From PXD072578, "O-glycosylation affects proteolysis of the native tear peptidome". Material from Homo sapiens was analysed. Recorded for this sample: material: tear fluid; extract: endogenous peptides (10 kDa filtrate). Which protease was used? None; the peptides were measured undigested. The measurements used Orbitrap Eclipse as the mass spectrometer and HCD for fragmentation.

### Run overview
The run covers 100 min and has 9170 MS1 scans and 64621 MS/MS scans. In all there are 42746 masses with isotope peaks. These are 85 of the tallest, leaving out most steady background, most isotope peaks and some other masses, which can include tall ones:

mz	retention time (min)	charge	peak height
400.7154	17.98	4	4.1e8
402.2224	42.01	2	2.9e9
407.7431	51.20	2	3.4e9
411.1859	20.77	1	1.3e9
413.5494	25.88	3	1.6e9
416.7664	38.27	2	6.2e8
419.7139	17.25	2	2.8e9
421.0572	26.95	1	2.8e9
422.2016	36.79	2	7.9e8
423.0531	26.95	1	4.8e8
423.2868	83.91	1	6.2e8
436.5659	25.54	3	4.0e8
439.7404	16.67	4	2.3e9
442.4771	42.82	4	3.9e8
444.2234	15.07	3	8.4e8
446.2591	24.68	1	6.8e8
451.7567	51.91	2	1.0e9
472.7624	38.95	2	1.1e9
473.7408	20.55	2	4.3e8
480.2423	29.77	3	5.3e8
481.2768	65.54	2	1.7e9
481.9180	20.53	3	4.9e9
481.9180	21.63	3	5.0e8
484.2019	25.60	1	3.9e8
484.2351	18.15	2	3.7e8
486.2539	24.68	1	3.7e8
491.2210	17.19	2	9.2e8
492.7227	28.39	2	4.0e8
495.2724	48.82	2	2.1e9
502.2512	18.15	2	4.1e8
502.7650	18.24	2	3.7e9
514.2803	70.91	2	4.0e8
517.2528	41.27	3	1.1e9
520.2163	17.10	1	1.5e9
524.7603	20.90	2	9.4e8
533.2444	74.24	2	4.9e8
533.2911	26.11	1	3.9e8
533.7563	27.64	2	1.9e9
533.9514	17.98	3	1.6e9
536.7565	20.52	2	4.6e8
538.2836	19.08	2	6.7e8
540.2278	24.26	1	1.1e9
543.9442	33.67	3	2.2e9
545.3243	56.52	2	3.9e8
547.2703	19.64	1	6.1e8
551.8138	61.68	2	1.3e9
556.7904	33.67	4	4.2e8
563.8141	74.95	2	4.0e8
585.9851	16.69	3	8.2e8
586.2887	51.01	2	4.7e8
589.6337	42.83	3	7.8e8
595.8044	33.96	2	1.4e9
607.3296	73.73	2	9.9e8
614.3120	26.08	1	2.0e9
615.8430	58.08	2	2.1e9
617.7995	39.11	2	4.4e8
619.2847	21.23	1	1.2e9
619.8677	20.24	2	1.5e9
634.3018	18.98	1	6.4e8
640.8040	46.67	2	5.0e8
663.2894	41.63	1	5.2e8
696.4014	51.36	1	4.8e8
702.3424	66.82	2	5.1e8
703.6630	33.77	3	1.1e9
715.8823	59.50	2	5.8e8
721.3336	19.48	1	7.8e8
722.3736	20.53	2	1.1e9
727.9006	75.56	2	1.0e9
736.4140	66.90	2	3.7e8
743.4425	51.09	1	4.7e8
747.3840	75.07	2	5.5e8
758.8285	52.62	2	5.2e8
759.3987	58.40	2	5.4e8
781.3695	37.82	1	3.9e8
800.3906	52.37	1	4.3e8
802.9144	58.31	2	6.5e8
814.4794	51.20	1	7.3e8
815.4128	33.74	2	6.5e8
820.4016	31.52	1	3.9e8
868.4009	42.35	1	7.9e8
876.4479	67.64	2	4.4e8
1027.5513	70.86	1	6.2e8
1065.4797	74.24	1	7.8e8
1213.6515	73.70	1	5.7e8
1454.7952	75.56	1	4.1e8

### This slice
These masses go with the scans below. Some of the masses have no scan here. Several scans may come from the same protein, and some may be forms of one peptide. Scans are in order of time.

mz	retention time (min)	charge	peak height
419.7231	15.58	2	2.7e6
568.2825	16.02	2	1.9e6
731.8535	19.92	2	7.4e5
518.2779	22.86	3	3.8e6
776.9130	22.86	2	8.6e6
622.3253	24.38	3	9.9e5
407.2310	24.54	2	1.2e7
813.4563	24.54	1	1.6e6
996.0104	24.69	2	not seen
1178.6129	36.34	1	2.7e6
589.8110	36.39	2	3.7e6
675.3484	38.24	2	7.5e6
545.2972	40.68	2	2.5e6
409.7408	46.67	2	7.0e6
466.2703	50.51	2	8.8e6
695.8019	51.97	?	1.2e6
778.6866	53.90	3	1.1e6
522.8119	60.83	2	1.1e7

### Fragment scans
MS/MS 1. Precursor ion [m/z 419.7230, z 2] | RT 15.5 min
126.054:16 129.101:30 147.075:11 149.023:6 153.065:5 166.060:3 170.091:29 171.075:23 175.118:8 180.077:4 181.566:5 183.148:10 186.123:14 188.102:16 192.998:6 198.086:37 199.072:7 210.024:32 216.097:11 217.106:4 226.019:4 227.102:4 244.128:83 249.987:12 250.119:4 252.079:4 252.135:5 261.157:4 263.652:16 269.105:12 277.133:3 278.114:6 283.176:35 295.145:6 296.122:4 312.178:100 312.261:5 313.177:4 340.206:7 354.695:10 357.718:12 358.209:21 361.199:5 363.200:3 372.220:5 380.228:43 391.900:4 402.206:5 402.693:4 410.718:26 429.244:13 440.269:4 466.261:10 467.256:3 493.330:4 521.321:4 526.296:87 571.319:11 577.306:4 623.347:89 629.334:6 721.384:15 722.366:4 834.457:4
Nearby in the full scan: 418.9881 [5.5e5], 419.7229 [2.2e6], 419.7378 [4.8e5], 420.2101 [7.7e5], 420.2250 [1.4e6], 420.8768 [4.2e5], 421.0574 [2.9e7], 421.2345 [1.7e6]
Candidates: {"QSPPGKPQ": "confident"}
Fragment annotation: 312.178 is y6^2, 623.347 is y6, 526.296 is y5, 244.128 is y2, 380.228 is internal PPGK, 198.086 is b2-H2O, 283.176 is internal PGK, 410.718 is prec-H2O^2, 188.102 is a2, 263.652 is y5^2, 186.123 is internal GK, 429.244 is y4, 216.097 is b2, 147.075 is y1, 199.072 is b2-NH3, 372.220 is y3, 252.135 is internal PPG, 296.122 is b3-NH3, 227.102 is y2-NH3, 577.306 is b6-H2O

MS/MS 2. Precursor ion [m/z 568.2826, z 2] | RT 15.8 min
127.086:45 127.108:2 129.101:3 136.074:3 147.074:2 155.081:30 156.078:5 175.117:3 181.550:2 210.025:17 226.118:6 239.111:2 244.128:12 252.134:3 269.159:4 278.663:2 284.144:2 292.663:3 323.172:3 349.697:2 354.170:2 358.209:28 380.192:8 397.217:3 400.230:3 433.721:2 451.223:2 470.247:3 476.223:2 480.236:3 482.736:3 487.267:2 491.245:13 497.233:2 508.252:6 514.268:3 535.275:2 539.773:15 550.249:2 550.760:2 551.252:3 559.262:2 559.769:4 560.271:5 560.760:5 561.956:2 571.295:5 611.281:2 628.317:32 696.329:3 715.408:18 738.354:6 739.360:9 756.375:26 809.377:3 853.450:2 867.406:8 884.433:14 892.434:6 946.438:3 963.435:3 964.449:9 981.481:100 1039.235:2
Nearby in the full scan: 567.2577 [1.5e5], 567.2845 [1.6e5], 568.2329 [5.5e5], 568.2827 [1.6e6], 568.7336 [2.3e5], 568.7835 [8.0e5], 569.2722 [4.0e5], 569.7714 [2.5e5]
Candidates: {"GPPQQGGNRPQ": "confident"}
Fragment annotation: 981.481 is y9, 127.086 is a2, 628.317 is y6, 155.081 is b2, 756.375 is y7, 539.773 is y10^2, 884.433 is y8, 491.245 is y9^2, 244.128 is y2, 964.449 is y9-NH3, 867.406 is y8-NH3, 380.192 is b4, 226.118 is y2-H2O, 508.252 is b5, 892.434 is b9, 560.271 is prec-NH3^2 iso1, 571.295 is y5, 559.769 is prec-NH3^2, 323.172 is internal PPQ, 482.736 is y9-NH3^2, 252.134 is b3, 400.230 is y3, 514.268 is y4, 147.074 is y1, 611.281 is y6-NH3

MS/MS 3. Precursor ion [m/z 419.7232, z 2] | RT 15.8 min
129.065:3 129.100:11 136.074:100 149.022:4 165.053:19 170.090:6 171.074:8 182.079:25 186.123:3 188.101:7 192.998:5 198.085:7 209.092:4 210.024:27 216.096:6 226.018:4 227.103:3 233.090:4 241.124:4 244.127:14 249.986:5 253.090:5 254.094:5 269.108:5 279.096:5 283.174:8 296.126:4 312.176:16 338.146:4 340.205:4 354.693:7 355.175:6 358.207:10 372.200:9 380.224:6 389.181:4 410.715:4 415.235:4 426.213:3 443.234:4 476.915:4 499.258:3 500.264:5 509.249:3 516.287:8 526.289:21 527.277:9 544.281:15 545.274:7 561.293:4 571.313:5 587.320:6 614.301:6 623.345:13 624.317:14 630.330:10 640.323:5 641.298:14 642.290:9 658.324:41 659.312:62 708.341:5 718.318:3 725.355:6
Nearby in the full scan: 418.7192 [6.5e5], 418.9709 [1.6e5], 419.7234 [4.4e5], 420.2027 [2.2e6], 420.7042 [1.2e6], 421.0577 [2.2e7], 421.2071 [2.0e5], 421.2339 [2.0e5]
Same neutral mass and time as scan 1, whose b2, y2, y5, y6 and y6^2 are here too. So this is probably the same peptide, although on its own this scan gives no match.
Candidates: not identified

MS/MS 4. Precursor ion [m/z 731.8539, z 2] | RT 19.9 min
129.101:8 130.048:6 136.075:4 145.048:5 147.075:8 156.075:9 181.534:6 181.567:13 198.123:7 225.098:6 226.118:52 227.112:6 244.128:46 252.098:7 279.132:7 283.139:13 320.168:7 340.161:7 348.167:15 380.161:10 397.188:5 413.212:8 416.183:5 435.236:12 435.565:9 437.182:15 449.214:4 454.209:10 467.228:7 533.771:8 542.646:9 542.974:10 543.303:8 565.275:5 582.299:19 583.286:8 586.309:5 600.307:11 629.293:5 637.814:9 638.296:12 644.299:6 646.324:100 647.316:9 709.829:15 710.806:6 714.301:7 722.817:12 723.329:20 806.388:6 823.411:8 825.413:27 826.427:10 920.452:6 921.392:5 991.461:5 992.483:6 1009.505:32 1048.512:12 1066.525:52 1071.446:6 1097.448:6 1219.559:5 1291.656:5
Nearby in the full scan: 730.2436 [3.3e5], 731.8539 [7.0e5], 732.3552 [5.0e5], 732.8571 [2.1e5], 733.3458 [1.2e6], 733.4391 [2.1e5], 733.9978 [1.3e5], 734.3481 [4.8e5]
Candidates: {"GNPQGPSPQGGNKPQ": "confident"}
Fragment annotation: 646.324 is y13^2, 1066.525 is y11, 226.118 is y2-H2O, 244.128 is y2, 1009.505 is y10, 825.413 is y8, 723.329 is prec-NH3^2, 582.299 is internal PQGGNK, 437.182 is b5-NH3, 283.139 is internal PQG, 638.296 is b7, 1048.512 is y11-H2O, 600.307 is y6, 454.209 is b5, 380.161 is b4-NH3, 637.814 is y13-NH3^2, 413.212 is y8^2, 147.075 is y1, 533.771 is y11^2, 583.286 is y6-NH3, 467.228 is internal PQGPS, 340.161 is internal NPQ, 252.098 is b3-NH3, 992.483 is y10-NH3, 130.048 is y1-NH3, 1291.656 is y13, 397.188 is b4, 1219.559 is b13

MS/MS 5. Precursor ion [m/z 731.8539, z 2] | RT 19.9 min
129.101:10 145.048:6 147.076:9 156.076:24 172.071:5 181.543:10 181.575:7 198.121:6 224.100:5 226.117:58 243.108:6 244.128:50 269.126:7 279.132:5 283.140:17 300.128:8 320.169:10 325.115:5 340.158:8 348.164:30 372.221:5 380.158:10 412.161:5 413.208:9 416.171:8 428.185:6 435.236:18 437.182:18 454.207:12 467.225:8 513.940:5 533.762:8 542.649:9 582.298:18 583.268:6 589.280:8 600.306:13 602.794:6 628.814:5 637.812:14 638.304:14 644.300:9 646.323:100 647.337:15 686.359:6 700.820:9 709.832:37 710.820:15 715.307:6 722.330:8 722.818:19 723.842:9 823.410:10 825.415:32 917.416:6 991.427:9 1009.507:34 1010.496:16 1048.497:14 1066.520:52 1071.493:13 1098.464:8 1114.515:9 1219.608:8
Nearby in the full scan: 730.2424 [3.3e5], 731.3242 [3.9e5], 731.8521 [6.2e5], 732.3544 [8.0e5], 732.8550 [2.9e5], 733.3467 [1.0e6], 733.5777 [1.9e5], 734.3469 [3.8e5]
Same precursor as scan 4 and at about the same time. Recurring here: that scan's y2, y6, y8, y8^2, y10, y11, y11^2 and y13^2.
Candidates: {"GNPQGPSPQGGNKPQ": "confident"}
Fragment annotation: 646.323 is y13^2, 226.117 is y2-H2O, 1066.520 is y11, 244.128 is y2, 1009.507 is y10, 825.415 is y8, 582.298 is internal PQGGNK, 437.182 is b5-NH3, 283.140 is internal PQG, 1048.497 is y11-H2O, 637.812 is y13-NH3^2, 600.306 is y6, 454.207 is b5, 380.158 is b4-NH3, 147.076 is y1, 413.208 is y8^2, 467.225 is internal PQGPS, 340.158 is internal NPQ, 589.280 is y12-NH3^2, 533.762 is y11^2, 269.126 is b3, 243.108 is internal QGG, 172.071 is b2, 372.221 is y3

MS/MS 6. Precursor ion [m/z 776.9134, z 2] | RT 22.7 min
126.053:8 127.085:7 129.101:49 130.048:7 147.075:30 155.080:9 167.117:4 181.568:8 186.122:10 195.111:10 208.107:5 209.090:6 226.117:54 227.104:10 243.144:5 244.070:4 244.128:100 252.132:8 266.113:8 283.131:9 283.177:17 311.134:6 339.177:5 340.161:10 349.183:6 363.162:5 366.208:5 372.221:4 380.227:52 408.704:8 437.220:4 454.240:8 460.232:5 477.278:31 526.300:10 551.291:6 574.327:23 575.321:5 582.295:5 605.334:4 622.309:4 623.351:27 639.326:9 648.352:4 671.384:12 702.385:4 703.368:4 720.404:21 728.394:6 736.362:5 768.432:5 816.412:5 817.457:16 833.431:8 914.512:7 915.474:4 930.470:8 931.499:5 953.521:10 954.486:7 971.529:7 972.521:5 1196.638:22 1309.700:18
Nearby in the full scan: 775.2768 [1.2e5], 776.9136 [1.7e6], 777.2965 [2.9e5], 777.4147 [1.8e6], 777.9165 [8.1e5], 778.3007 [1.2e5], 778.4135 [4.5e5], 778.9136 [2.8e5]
Candidates: {"GGNKPQGPPPPPGKPQ": "confident"}
Fragment annotation: 244.128 is y2, 226.117 is y2-H2O, 380.227 is internal PPGK, 477.278 is internal PPPGK, 147.075 is y1, 623.351 is y6, 1196.638 is y12, 720.404 is y7, 1309.700 is b14, 283.177 is internal PGK, 817.457 is y8, 195.111 is internal PP, 340.161 is b4-NH3, 526.300 is y5, 227.104 is y2-NH3, 186.122 is internal GK, 155.080 is internal GP, 639.326 is b7, 930.470 is b10, 454.240 is b5, 408.704 is b9-NH3^2, 252.132 is internal GPP, 833.431 is b9, 971.529 is y10, 130.048 is y1-NH3, 127.085 is internal GP-CO, 954.486 is y10-NH3, 914.512 is y9, 243.144 is internal NK, 736.362 is b8, 582.295 is b6, 816.412 is b9-NH3, 339.177 is b4-H2O, 437.220 is b5-NH3, 167.117 is internal PP-CO, 703.368 is y7-NH3, 372.221 is y3

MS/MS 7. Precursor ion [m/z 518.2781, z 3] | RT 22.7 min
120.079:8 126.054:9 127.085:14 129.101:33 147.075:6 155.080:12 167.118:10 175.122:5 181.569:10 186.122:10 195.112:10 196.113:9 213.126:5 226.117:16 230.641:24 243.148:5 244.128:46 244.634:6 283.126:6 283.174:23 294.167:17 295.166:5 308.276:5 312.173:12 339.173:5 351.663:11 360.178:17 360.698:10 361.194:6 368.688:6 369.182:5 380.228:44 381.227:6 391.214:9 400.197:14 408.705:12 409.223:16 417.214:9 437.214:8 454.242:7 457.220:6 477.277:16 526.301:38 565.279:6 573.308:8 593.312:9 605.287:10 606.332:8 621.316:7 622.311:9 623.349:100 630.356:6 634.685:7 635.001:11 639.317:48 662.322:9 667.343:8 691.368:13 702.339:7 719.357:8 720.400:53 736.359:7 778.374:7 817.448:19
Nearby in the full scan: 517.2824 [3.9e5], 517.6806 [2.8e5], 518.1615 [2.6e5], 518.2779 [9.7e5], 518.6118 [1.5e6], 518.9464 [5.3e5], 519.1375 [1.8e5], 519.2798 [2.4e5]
The same neutral mass as scan 6, at another charge and at about the same time. The peaks in common include scan 6's b7, b8, y1, y2, y5, y6, y7 and y8.
Candidates: {"GGNKPQGPPPPPGKPQ": "confident"}
Fragment annotation: 623.349 is y6, 720.400 is y7, 639.317 is b7, 244.128 is y2, 380.228 is internal PPGK, 526.301 is y5, 283.174 is internal PGK, 817.448 is y8, 360.178 is b8-NH3^2, 409.223 is y8^2, 477.277 is internal PPPGK, 226.117 is y2-H2O, 127.085 is internal GP-CO, 312.173 is y6^2, 155.080 is internal GP, 408.705 is b9-NH3^2, 167.118 is internal PP-CO, 186.122 is internal GK, 195.112 is internal PP, 360.698 is y7^2, 417.214 is b9^2, 437.214 is b5-NH3, 736.359 is b8, 621.316 is b7-H2O, 454.242 is b5, 147.075 is y1, 457.220 is b10-NH3^2, 368.688 is b8^2, 339.173 is b4-H2O

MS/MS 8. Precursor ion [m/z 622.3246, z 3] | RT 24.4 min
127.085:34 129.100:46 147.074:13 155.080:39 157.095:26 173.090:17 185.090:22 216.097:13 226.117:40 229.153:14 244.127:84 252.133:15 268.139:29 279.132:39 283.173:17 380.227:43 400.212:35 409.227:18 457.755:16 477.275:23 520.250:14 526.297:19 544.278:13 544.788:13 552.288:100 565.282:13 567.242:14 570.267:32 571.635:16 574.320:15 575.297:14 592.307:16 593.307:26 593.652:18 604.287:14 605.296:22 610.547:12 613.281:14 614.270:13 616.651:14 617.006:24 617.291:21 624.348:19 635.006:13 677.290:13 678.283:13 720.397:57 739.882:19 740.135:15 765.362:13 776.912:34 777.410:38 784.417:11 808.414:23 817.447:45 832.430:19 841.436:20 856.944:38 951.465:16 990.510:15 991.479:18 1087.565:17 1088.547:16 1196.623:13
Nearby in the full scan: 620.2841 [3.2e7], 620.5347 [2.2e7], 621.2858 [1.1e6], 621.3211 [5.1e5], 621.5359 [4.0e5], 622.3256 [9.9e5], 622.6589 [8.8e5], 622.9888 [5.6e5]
Against scan 7, this peptide measures about 312.14 Da heavier. Shared peaks include scan 7's y1, y2, y5, y7, y8 and y8^2. Moved by the same mass: scan 7's b7 to 951.465 (b10 here).
Candidates: {"SPQGGNKPQGPPPPPGKPQ": "confident"}
Fragment annotation: 244.127 is y2, 720.397 is y7, 817.447 is y8, 380.227 is internal PPGK, 226.117 is y2-H2O, 777.410 is y16^2 iso1, 776.912 is y16^2, 593.307 is y18^3, 157.095 is a2, 477.275 is internal PPPGK, 185.090 is b2, 739.882 is y15-NH3^2, 526.297 is y5, 832.430 is y17-NH3^2, 409.227 is y8^2, 283.173 is internal PGK, 951.465 is b10, 457.755 is y9^2, 252.133 is internal GPP, 616.651 is prec-NH3^3, 147.074 is y1, 1196.623 is y12

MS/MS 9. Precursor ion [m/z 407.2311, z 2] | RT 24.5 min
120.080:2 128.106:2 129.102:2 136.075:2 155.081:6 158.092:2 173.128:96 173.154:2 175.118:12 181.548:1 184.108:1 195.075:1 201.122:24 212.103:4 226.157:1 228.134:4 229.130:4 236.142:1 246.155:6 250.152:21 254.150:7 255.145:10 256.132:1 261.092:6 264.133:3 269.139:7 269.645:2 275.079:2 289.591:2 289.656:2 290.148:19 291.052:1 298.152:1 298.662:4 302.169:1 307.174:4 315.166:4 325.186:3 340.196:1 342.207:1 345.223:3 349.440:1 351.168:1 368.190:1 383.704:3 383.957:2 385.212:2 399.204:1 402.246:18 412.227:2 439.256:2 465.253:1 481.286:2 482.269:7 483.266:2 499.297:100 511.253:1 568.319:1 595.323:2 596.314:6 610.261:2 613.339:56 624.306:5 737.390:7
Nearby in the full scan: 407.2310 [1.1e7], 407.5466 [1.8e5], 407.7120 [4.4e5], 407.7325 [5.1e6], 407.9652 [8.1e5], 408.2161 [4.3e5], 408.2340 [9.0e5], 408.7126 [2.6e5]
Candidates: {"SLNPGVAR": "confident"}
Fragment annotation: 499.297 is y5, 173.128 is a2, 613.339 is y6, 201.122 is b2, 250.152 is y5^2, 402.246 is y4, 175.118 is y1, 254.150 is internal PGV, 482.269 is y5-NH3, 246.155 is y2, 155.081 is internal PG, 596.314 is y6-NH3, 228.134 is internal LN, 212.103 is internal NP, 307.174 is y6^2, 229.130 is y2-NH3, 315.166 is b3, 298.662 is y6-NH3^2, 325.186 is internal LNP, 345.223 is y3, 158.092 is y1-NH3, 368.190 is internal NPGV, 184.108 is internal NP-CO

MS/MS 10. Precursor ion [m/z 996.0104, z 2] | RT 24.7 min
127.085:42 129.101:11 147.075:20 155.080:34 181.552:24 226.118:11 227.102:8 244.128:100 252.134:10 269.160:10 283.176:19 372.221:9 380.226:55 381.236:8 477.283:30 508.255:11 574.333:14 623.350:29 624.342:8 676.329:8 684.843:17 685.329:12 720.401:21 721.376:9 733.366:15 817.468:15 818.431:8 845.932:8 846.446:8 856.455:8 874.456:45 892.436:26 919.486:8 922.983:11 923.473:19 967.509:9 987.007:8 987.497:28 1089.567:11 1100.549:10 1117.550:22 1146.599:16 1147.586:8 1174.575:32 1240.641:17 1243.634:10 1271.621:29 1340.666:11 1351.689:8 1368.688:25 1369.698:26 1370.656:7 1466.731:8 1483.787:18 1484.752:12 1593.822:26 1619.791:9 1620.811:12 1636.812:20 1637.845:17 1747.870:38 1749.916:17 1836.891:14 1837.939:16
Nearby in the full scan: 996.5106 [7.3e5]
Relative to scan 2, this peptide measures about 855.46 Da heavier. The peaks in common include that scan's b2, b3, b5, b9, y1 and y2. Moved by the same mass, divided by the ion's charge: scan 2's y6 to 1483.787 (y15 here), y10^2 to 967.509 (y19^2 here).
Candidates: {"GPPQQGGNRPQGPPPPGKPQ": "confident"}
Fragment annotation: 244.128 is y2, 380.226 is internal PPGK, 874.456 is b18^2, 127.085 is a2, 1747.870 is b18, 155.080 is b2, 1174.575 is b12, 477.283 is internal PPPGK, 1271.621 is b13, 623.350 is y6, 987.497 is prec-NH3^2, 1369.698 is b14 iso1, 892.436 is b9, 1368.688 is b14, 1117.550 is b11, 720.401 is y7, 147.075 is y1, 283.176 is internal PGK, 1483.787 is y15, 684.843 is b14^2, 733.366 is b15^2, 817.468 is y8, 574.333 is internal PPPPGK, 226.118 is y2-H2O, 922.983 is b19^2, 508.255 is b5, 1243.634 is a13, 252.134 is b3, 967.509 is y19^2, 372.221 is y3, 1619.791 is b17, 987.007 is prec-H2O^2, 1466.731 is y15-NH3, 227.102 is y2-NH3, 676.329 is b14-NH3^2

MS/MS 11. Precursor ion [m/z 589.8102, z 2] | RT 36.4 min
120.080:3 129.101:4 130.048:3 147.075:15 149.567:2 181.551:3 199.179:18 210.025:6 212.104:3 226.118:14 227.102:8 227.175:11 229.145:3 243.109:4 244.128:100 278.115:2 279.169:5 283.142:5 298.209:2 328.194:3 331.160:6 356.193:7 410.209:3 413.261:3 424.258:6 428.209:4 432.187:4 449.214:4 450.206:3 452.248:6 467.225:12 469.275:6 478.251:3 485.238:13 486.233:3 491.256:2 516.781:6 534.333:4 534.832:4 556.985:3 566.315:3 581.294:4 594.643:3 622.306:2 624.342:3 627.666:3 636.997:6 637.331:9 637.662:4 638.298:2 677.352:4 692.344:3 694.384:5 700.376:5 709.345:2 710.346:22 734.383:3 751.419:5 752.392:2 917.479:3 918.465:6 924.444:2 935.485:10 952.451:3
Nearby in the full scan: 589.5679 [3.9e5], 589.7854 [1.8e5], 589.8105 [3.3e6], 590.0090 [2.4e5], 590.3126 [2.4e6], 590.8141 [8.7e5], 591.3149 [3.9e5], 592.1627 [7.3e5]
Candidates: {"LIAGNPQGPSPQ": "confident"}
Fragment annotation: 244.128 is y2, 710.346 is y7, 199.179 is a2, 147.075 is y1, 226.118 is y2-H2O, 485.238 is y5, 467.225 is y5-H2O, 227.175 is b2, 935.485 is b10, 227.102 is y2-NH3, 356.193 is internal IAGN, 918.465 is b10-NH3, 469.275 is b5, 452.248 is b5-NH3, 331.160 is y3, 751.419 is b8, 694.384 is b7, 283.142 is internal PQG, 243.109 is internal AGN, 581.294 is prec-NH3^2, 428.209 is y4, 677.352 is b7-NH3, 917.479 is b10-H2O, 692.344 is y7-H2O, 212.104 is internal NP, 734.383 is b8-NH3, 410.209 is y4-H2O, 952.451 is y10, 130.048 is y1-NH3, 298.209 is b3

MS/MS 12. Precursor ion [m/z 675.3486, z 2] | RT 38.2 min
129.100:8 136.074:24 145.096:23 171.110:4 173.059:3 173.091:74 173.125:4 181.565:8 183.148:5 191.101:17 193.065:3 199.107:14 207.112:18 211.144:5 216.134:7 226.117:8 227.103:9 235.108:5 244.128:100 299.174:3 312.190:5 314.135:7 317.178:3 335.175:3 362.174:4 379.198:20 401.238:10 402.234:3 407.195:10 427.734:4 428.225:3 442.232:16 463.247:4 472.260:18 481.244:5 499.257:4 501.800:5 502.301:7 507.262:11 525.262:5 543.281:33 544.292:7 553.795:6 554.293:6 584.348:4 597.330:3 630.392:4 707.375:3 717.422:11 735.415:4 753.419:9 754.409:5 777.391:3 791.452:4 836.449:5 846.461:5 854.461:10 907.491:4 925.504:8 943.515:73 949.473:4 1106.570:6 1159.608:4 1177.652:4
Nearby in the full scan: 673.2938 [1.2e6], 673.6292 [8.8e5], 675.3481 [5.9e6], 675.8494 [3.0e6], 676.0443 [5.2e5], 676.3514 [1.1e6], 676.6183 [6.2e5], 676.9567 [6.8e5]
Candidates: {"TAAYPESKTPLTA": "confident"}
Fragment annotation: 244.128 is b3, 173.091 is b2, 943.515 is y9, 543.281 is internal PESKT, 136.074 is Y immonium, 145.096 is a2, 379.198 is a4, 472.260 is y9^2, 207.112 is internal AY-CO, 191.101 is y2, 442.232 is internal PESK, 199.107 is internal TP, 717.422 is y7, 407.195 is b4, 401.238 is y4, 227.103 is internal PE, 925.504 is y9-H2O, 226.117 is b3-H2O, 216.134 is a3, 314.135 is internal PES, 1106.570 is y10, 554.293 is y10^2 iso1, 553.795 is y10^2, 846.461 is y8, 211.144 is internal PL, 235.108 is internal AY, 949.473 is b9, 630.392 is y6, 463.247 is y9-H2O^2, 1159.608 is b11

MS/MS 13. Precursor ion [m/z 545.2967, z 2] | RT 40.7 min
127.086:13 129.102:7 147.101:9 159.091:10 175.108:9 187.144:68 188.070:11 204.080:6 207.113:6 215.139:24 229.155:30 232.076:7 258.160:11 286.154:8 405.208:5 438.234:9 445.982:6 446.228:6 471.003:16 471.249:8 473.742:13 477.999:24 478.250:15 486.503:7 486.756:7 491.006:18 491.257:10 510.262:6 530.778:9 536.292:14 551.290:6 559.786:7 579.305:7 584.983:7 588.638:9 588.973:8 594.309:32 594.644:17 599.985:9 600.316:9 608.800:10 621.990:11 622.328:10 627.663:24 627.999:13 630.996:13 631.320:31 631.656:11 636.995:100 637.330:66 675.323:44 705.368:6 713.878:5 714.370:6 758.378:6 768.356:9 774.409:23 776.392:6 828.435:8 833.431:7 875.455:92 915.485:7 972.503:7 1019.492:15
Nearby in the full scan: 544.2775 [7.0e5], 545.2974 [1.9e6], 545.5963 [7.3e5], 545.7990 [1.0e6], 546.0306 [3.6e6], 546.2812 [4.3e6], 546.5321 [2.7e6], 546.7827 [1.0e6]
Candidates: {"TLTGLRDASGV": "fairly confident"}
Fragment annotation: 875.455 is y9, 187.144 is a2, 215.139 is b2, 774.409 is y8, 478.250 is b10-NH3^2, 536.292 is prec-H2O^2, 438.234 is y9^2, 175.108 is y2, 486.756 is b10^2, 972.503 is b10, 915.485 is b9

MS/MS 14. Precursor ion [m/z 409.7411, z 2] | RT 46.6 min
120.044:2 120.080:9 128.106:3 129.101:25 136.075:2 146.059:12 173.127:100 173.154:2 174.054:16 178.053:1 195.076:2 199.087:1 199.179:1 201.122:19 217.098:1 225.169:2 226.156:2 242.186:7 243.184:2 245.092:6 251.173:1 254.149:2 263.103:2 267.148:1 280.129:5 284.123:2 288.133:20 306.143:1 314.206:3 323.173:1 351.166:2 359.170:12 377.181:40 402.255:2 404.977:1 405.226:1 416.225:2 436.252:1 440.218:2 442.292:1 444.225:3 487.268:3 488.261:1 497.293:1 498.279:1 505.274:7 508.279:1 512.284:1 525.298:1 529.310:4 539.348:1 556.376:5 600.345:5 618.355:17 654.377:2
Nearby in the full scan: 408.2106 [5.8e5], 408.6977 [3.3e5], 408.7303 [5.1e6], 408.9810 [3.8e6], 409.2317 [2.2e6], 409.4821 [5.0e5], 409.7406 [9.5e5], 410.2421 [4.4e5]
Candidates: {"SLLKPGGF": "leaning"}
Fragment annotation: 173.127 is a2, 377.181 is y4, 201.122 is b2, 618.355 is y6, 359.170 is y4-H2O, 120.080 is F immonium, 242.186 is internal LK, 505.274 is y5, 280.129 is y3, 314.206 is b3, 226.156 is internal KP, 539.348 is b5

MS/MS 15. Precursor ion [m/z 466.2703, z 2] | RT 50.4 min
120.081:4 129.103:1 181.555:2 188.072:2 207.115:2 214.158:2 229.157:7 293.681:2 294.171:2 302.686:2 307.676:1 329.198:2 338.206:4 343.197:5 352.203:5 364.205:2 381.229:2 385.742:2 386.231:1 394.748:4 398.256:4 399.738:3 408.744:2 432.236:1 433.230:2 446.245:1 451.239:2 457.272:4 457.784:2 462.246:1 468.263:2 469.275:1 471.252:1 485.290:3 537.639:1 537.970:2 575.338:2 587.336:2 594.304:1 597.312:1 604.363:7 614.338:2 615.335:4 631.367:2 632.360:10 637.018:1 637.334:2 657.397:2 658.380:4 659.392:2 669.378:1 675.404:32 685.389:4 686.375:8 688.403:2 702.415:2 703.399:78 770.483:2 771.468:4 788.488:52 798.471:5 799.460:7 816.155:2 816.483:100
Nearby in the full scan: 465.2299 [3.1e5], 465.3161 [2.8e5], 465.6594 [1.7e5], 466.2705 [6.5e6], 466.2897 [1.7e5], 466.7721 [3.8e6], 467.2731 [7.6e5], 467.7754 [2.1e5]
Candidates: {"QLRSFALP": "fairly confident"}
Fragment annotation: 816.483 is b7, 703.399 is b6, 788.488 is a7, 675.404 is a6, 632.360 is b5, 686.375 is b6-NH3, 229.157 is y2, 799.460 is b7-NH3, 604.363 is a5, 352.203 is b6^2, 798.471 is b7-H2O, 343.197 is b6-H2O^2, 615.335 is b5-NH3, 685.389 is b6-H2O, 457.272 is prec-H2O^2, 120.081 is F immonium, 398.256 is b3, 485.290 is b4, 399.738 is b7-H2O^2, 468.263 is b4-NH3, 408.744 is b7^2, 214.158 is a2, 381.229 is b3-NH3, 307.676 is b5-H2O^2

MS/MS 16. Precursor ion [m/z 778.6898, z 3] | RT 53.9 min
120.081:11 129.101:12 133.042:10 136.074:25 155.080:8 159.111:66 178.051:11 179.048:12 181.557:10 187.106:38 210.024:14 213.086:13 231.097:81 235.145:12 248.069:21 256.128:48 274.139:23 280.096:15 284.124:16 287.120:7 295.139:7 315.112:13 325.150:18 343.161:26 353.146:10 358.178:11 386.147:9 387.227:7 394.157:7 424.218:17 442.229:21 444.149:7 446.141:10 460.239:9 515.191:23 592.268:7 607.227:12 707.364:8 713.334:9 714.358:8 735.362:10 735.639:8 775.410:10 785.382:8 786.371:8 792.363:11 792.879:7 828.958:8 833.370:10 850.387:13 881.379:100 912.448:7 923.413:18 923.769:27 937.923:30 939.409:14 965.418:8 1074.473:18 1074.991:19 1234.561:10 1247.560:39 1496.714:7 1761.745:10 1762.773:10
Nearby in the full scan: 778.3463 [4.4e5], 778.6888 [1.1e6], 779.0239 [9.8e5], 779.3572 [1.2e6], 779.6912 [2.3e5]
Candidates: {"SVSSVLPGC[+57.0215]AEPWNHGKTFTC[+57.0215]": "fairly confident"}
Fragment annotation: 881.379 is y15^2, 159.111 is a2, 256.128 is b3-H2O, 1247.560 is y10, 187.106 is b2, 937.923 is y16^2, 343.161 is b4-H2O, 515.191 is internal PGC[+57.0215]AE, 274.139 is b3, 442.229 is b5-H2O, 1074.473 is y19^2, 280.096 is y2, 315.112 is internal PGC[+57.0215], 850.387 is y7, 179.048 is y1, 120.081 is F immonium, 133.042 is C(cam) immonium, 833.370 is y7-NH3, 1761.745 is y15, 713.334 is y6, 460.239 is b5, 386.147 is internal PGC[+57.0215]A, 155.080 is internal PG

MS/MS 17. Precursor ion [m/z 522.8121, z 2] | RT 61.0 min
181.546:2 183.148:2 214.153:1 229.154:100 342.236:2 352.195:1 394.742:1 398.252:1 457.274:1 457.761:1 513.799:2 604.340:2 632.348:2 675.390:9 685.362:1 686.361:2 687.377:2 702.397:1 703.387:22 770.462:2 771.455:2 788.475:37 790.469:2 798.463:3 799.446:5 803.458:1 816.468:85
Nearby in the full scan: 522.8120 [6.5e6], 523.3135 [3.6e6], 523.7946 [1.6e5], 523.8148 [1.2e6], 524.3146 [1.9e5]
Against scan 15, this peptide measures about 113.08 Da heavier. Shared peaks include that scan's b3, b5, b6, b6^2 and b7. Moved by the same mass: scan 15's y2 to 342.236 (y3 here).
Candidates: {"QLRSFALPL": "confident"}
Fragment annotation: 229.154 is y2, 816.468 is b7, 788.475 is a7, 703.387 is b6, 675.390 is a6, 799.446 is b7-NH3, 798.463 is b7-H2O, 632.348 is b5, 686.361 is b6-NH3, 342.236 is y3, 513.799 is prec-H2O^2, 398.252 is b3, 352.195 is b6^2, 214.153 is a2

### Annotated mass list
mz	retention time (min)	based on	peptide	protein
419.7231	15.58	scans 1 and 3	QSPPGKPQ	PRB1
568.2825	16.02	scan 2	GPPQQGGNRPQ	PRB1
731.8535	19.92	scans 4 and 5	GNPQGPSPQGGNKPQ	PRB1
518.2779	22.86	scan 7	GGNKPQGPPPPPGKPQ	PRB1
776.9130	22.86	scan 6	GGNKPQGPPPPPGKPQ	PRB1
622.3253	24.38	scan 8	SPQGGNKPQGPPPPPGKPQ	PRB1
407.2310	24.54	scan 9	SLNPGVAR	CXCL17
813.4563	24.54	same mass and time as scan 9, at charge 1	SLNPGVAR	CXCL17
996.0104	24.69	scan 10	GPPQQGGNRPQGPPPPGKPQ	PRB1
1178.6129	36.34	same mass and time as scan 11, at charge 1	LIAGNPQGPSPQ	PRB1
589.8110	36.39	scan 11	LIAGNPQGPSPQ	PRB1
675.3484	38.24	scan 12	TAAYPESKTPLTA	IGHA1
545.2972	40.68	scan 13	TLTGLRDASGV	IGHA1
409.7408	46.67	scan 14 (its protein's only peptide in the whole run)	SLLKPGGF (uncertain)	NNMT, if the peptide is right (rests on one peptide)
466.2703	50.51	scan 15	QLRSFALP	CXCL17
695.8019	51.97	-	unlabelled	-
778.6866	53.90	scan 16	SVSSVLPGC[+57.0215]AEPWNHGKTFTC[+57.0215]	IGHA1
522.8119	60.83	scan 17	QLRSFALPL	CXCL17

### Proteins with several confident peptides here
- Scans 1, 2, 4, 5, 6, 7, 8, 10 and 11: 7 peptides of Basic salivary proline-rich protein 1 (PRB1, P04280). These scans cover residues 31-58, 242-261 and 274-281 of its 392 residues.
- Scans 9, 15 and 17: 3 peptides of C-X-C motif chemokine 17 (CXCL17, Q6UXB2). These scans cover residues 23-30 and 111-119 of its 119 residues.
- Scans 12, 13 and 16: 3 peptides of Immunoglobulin heavy constant alpha 1 (IGHA1, P01876). These scans cover residues 148-158 and 184-217 of its 398 residues.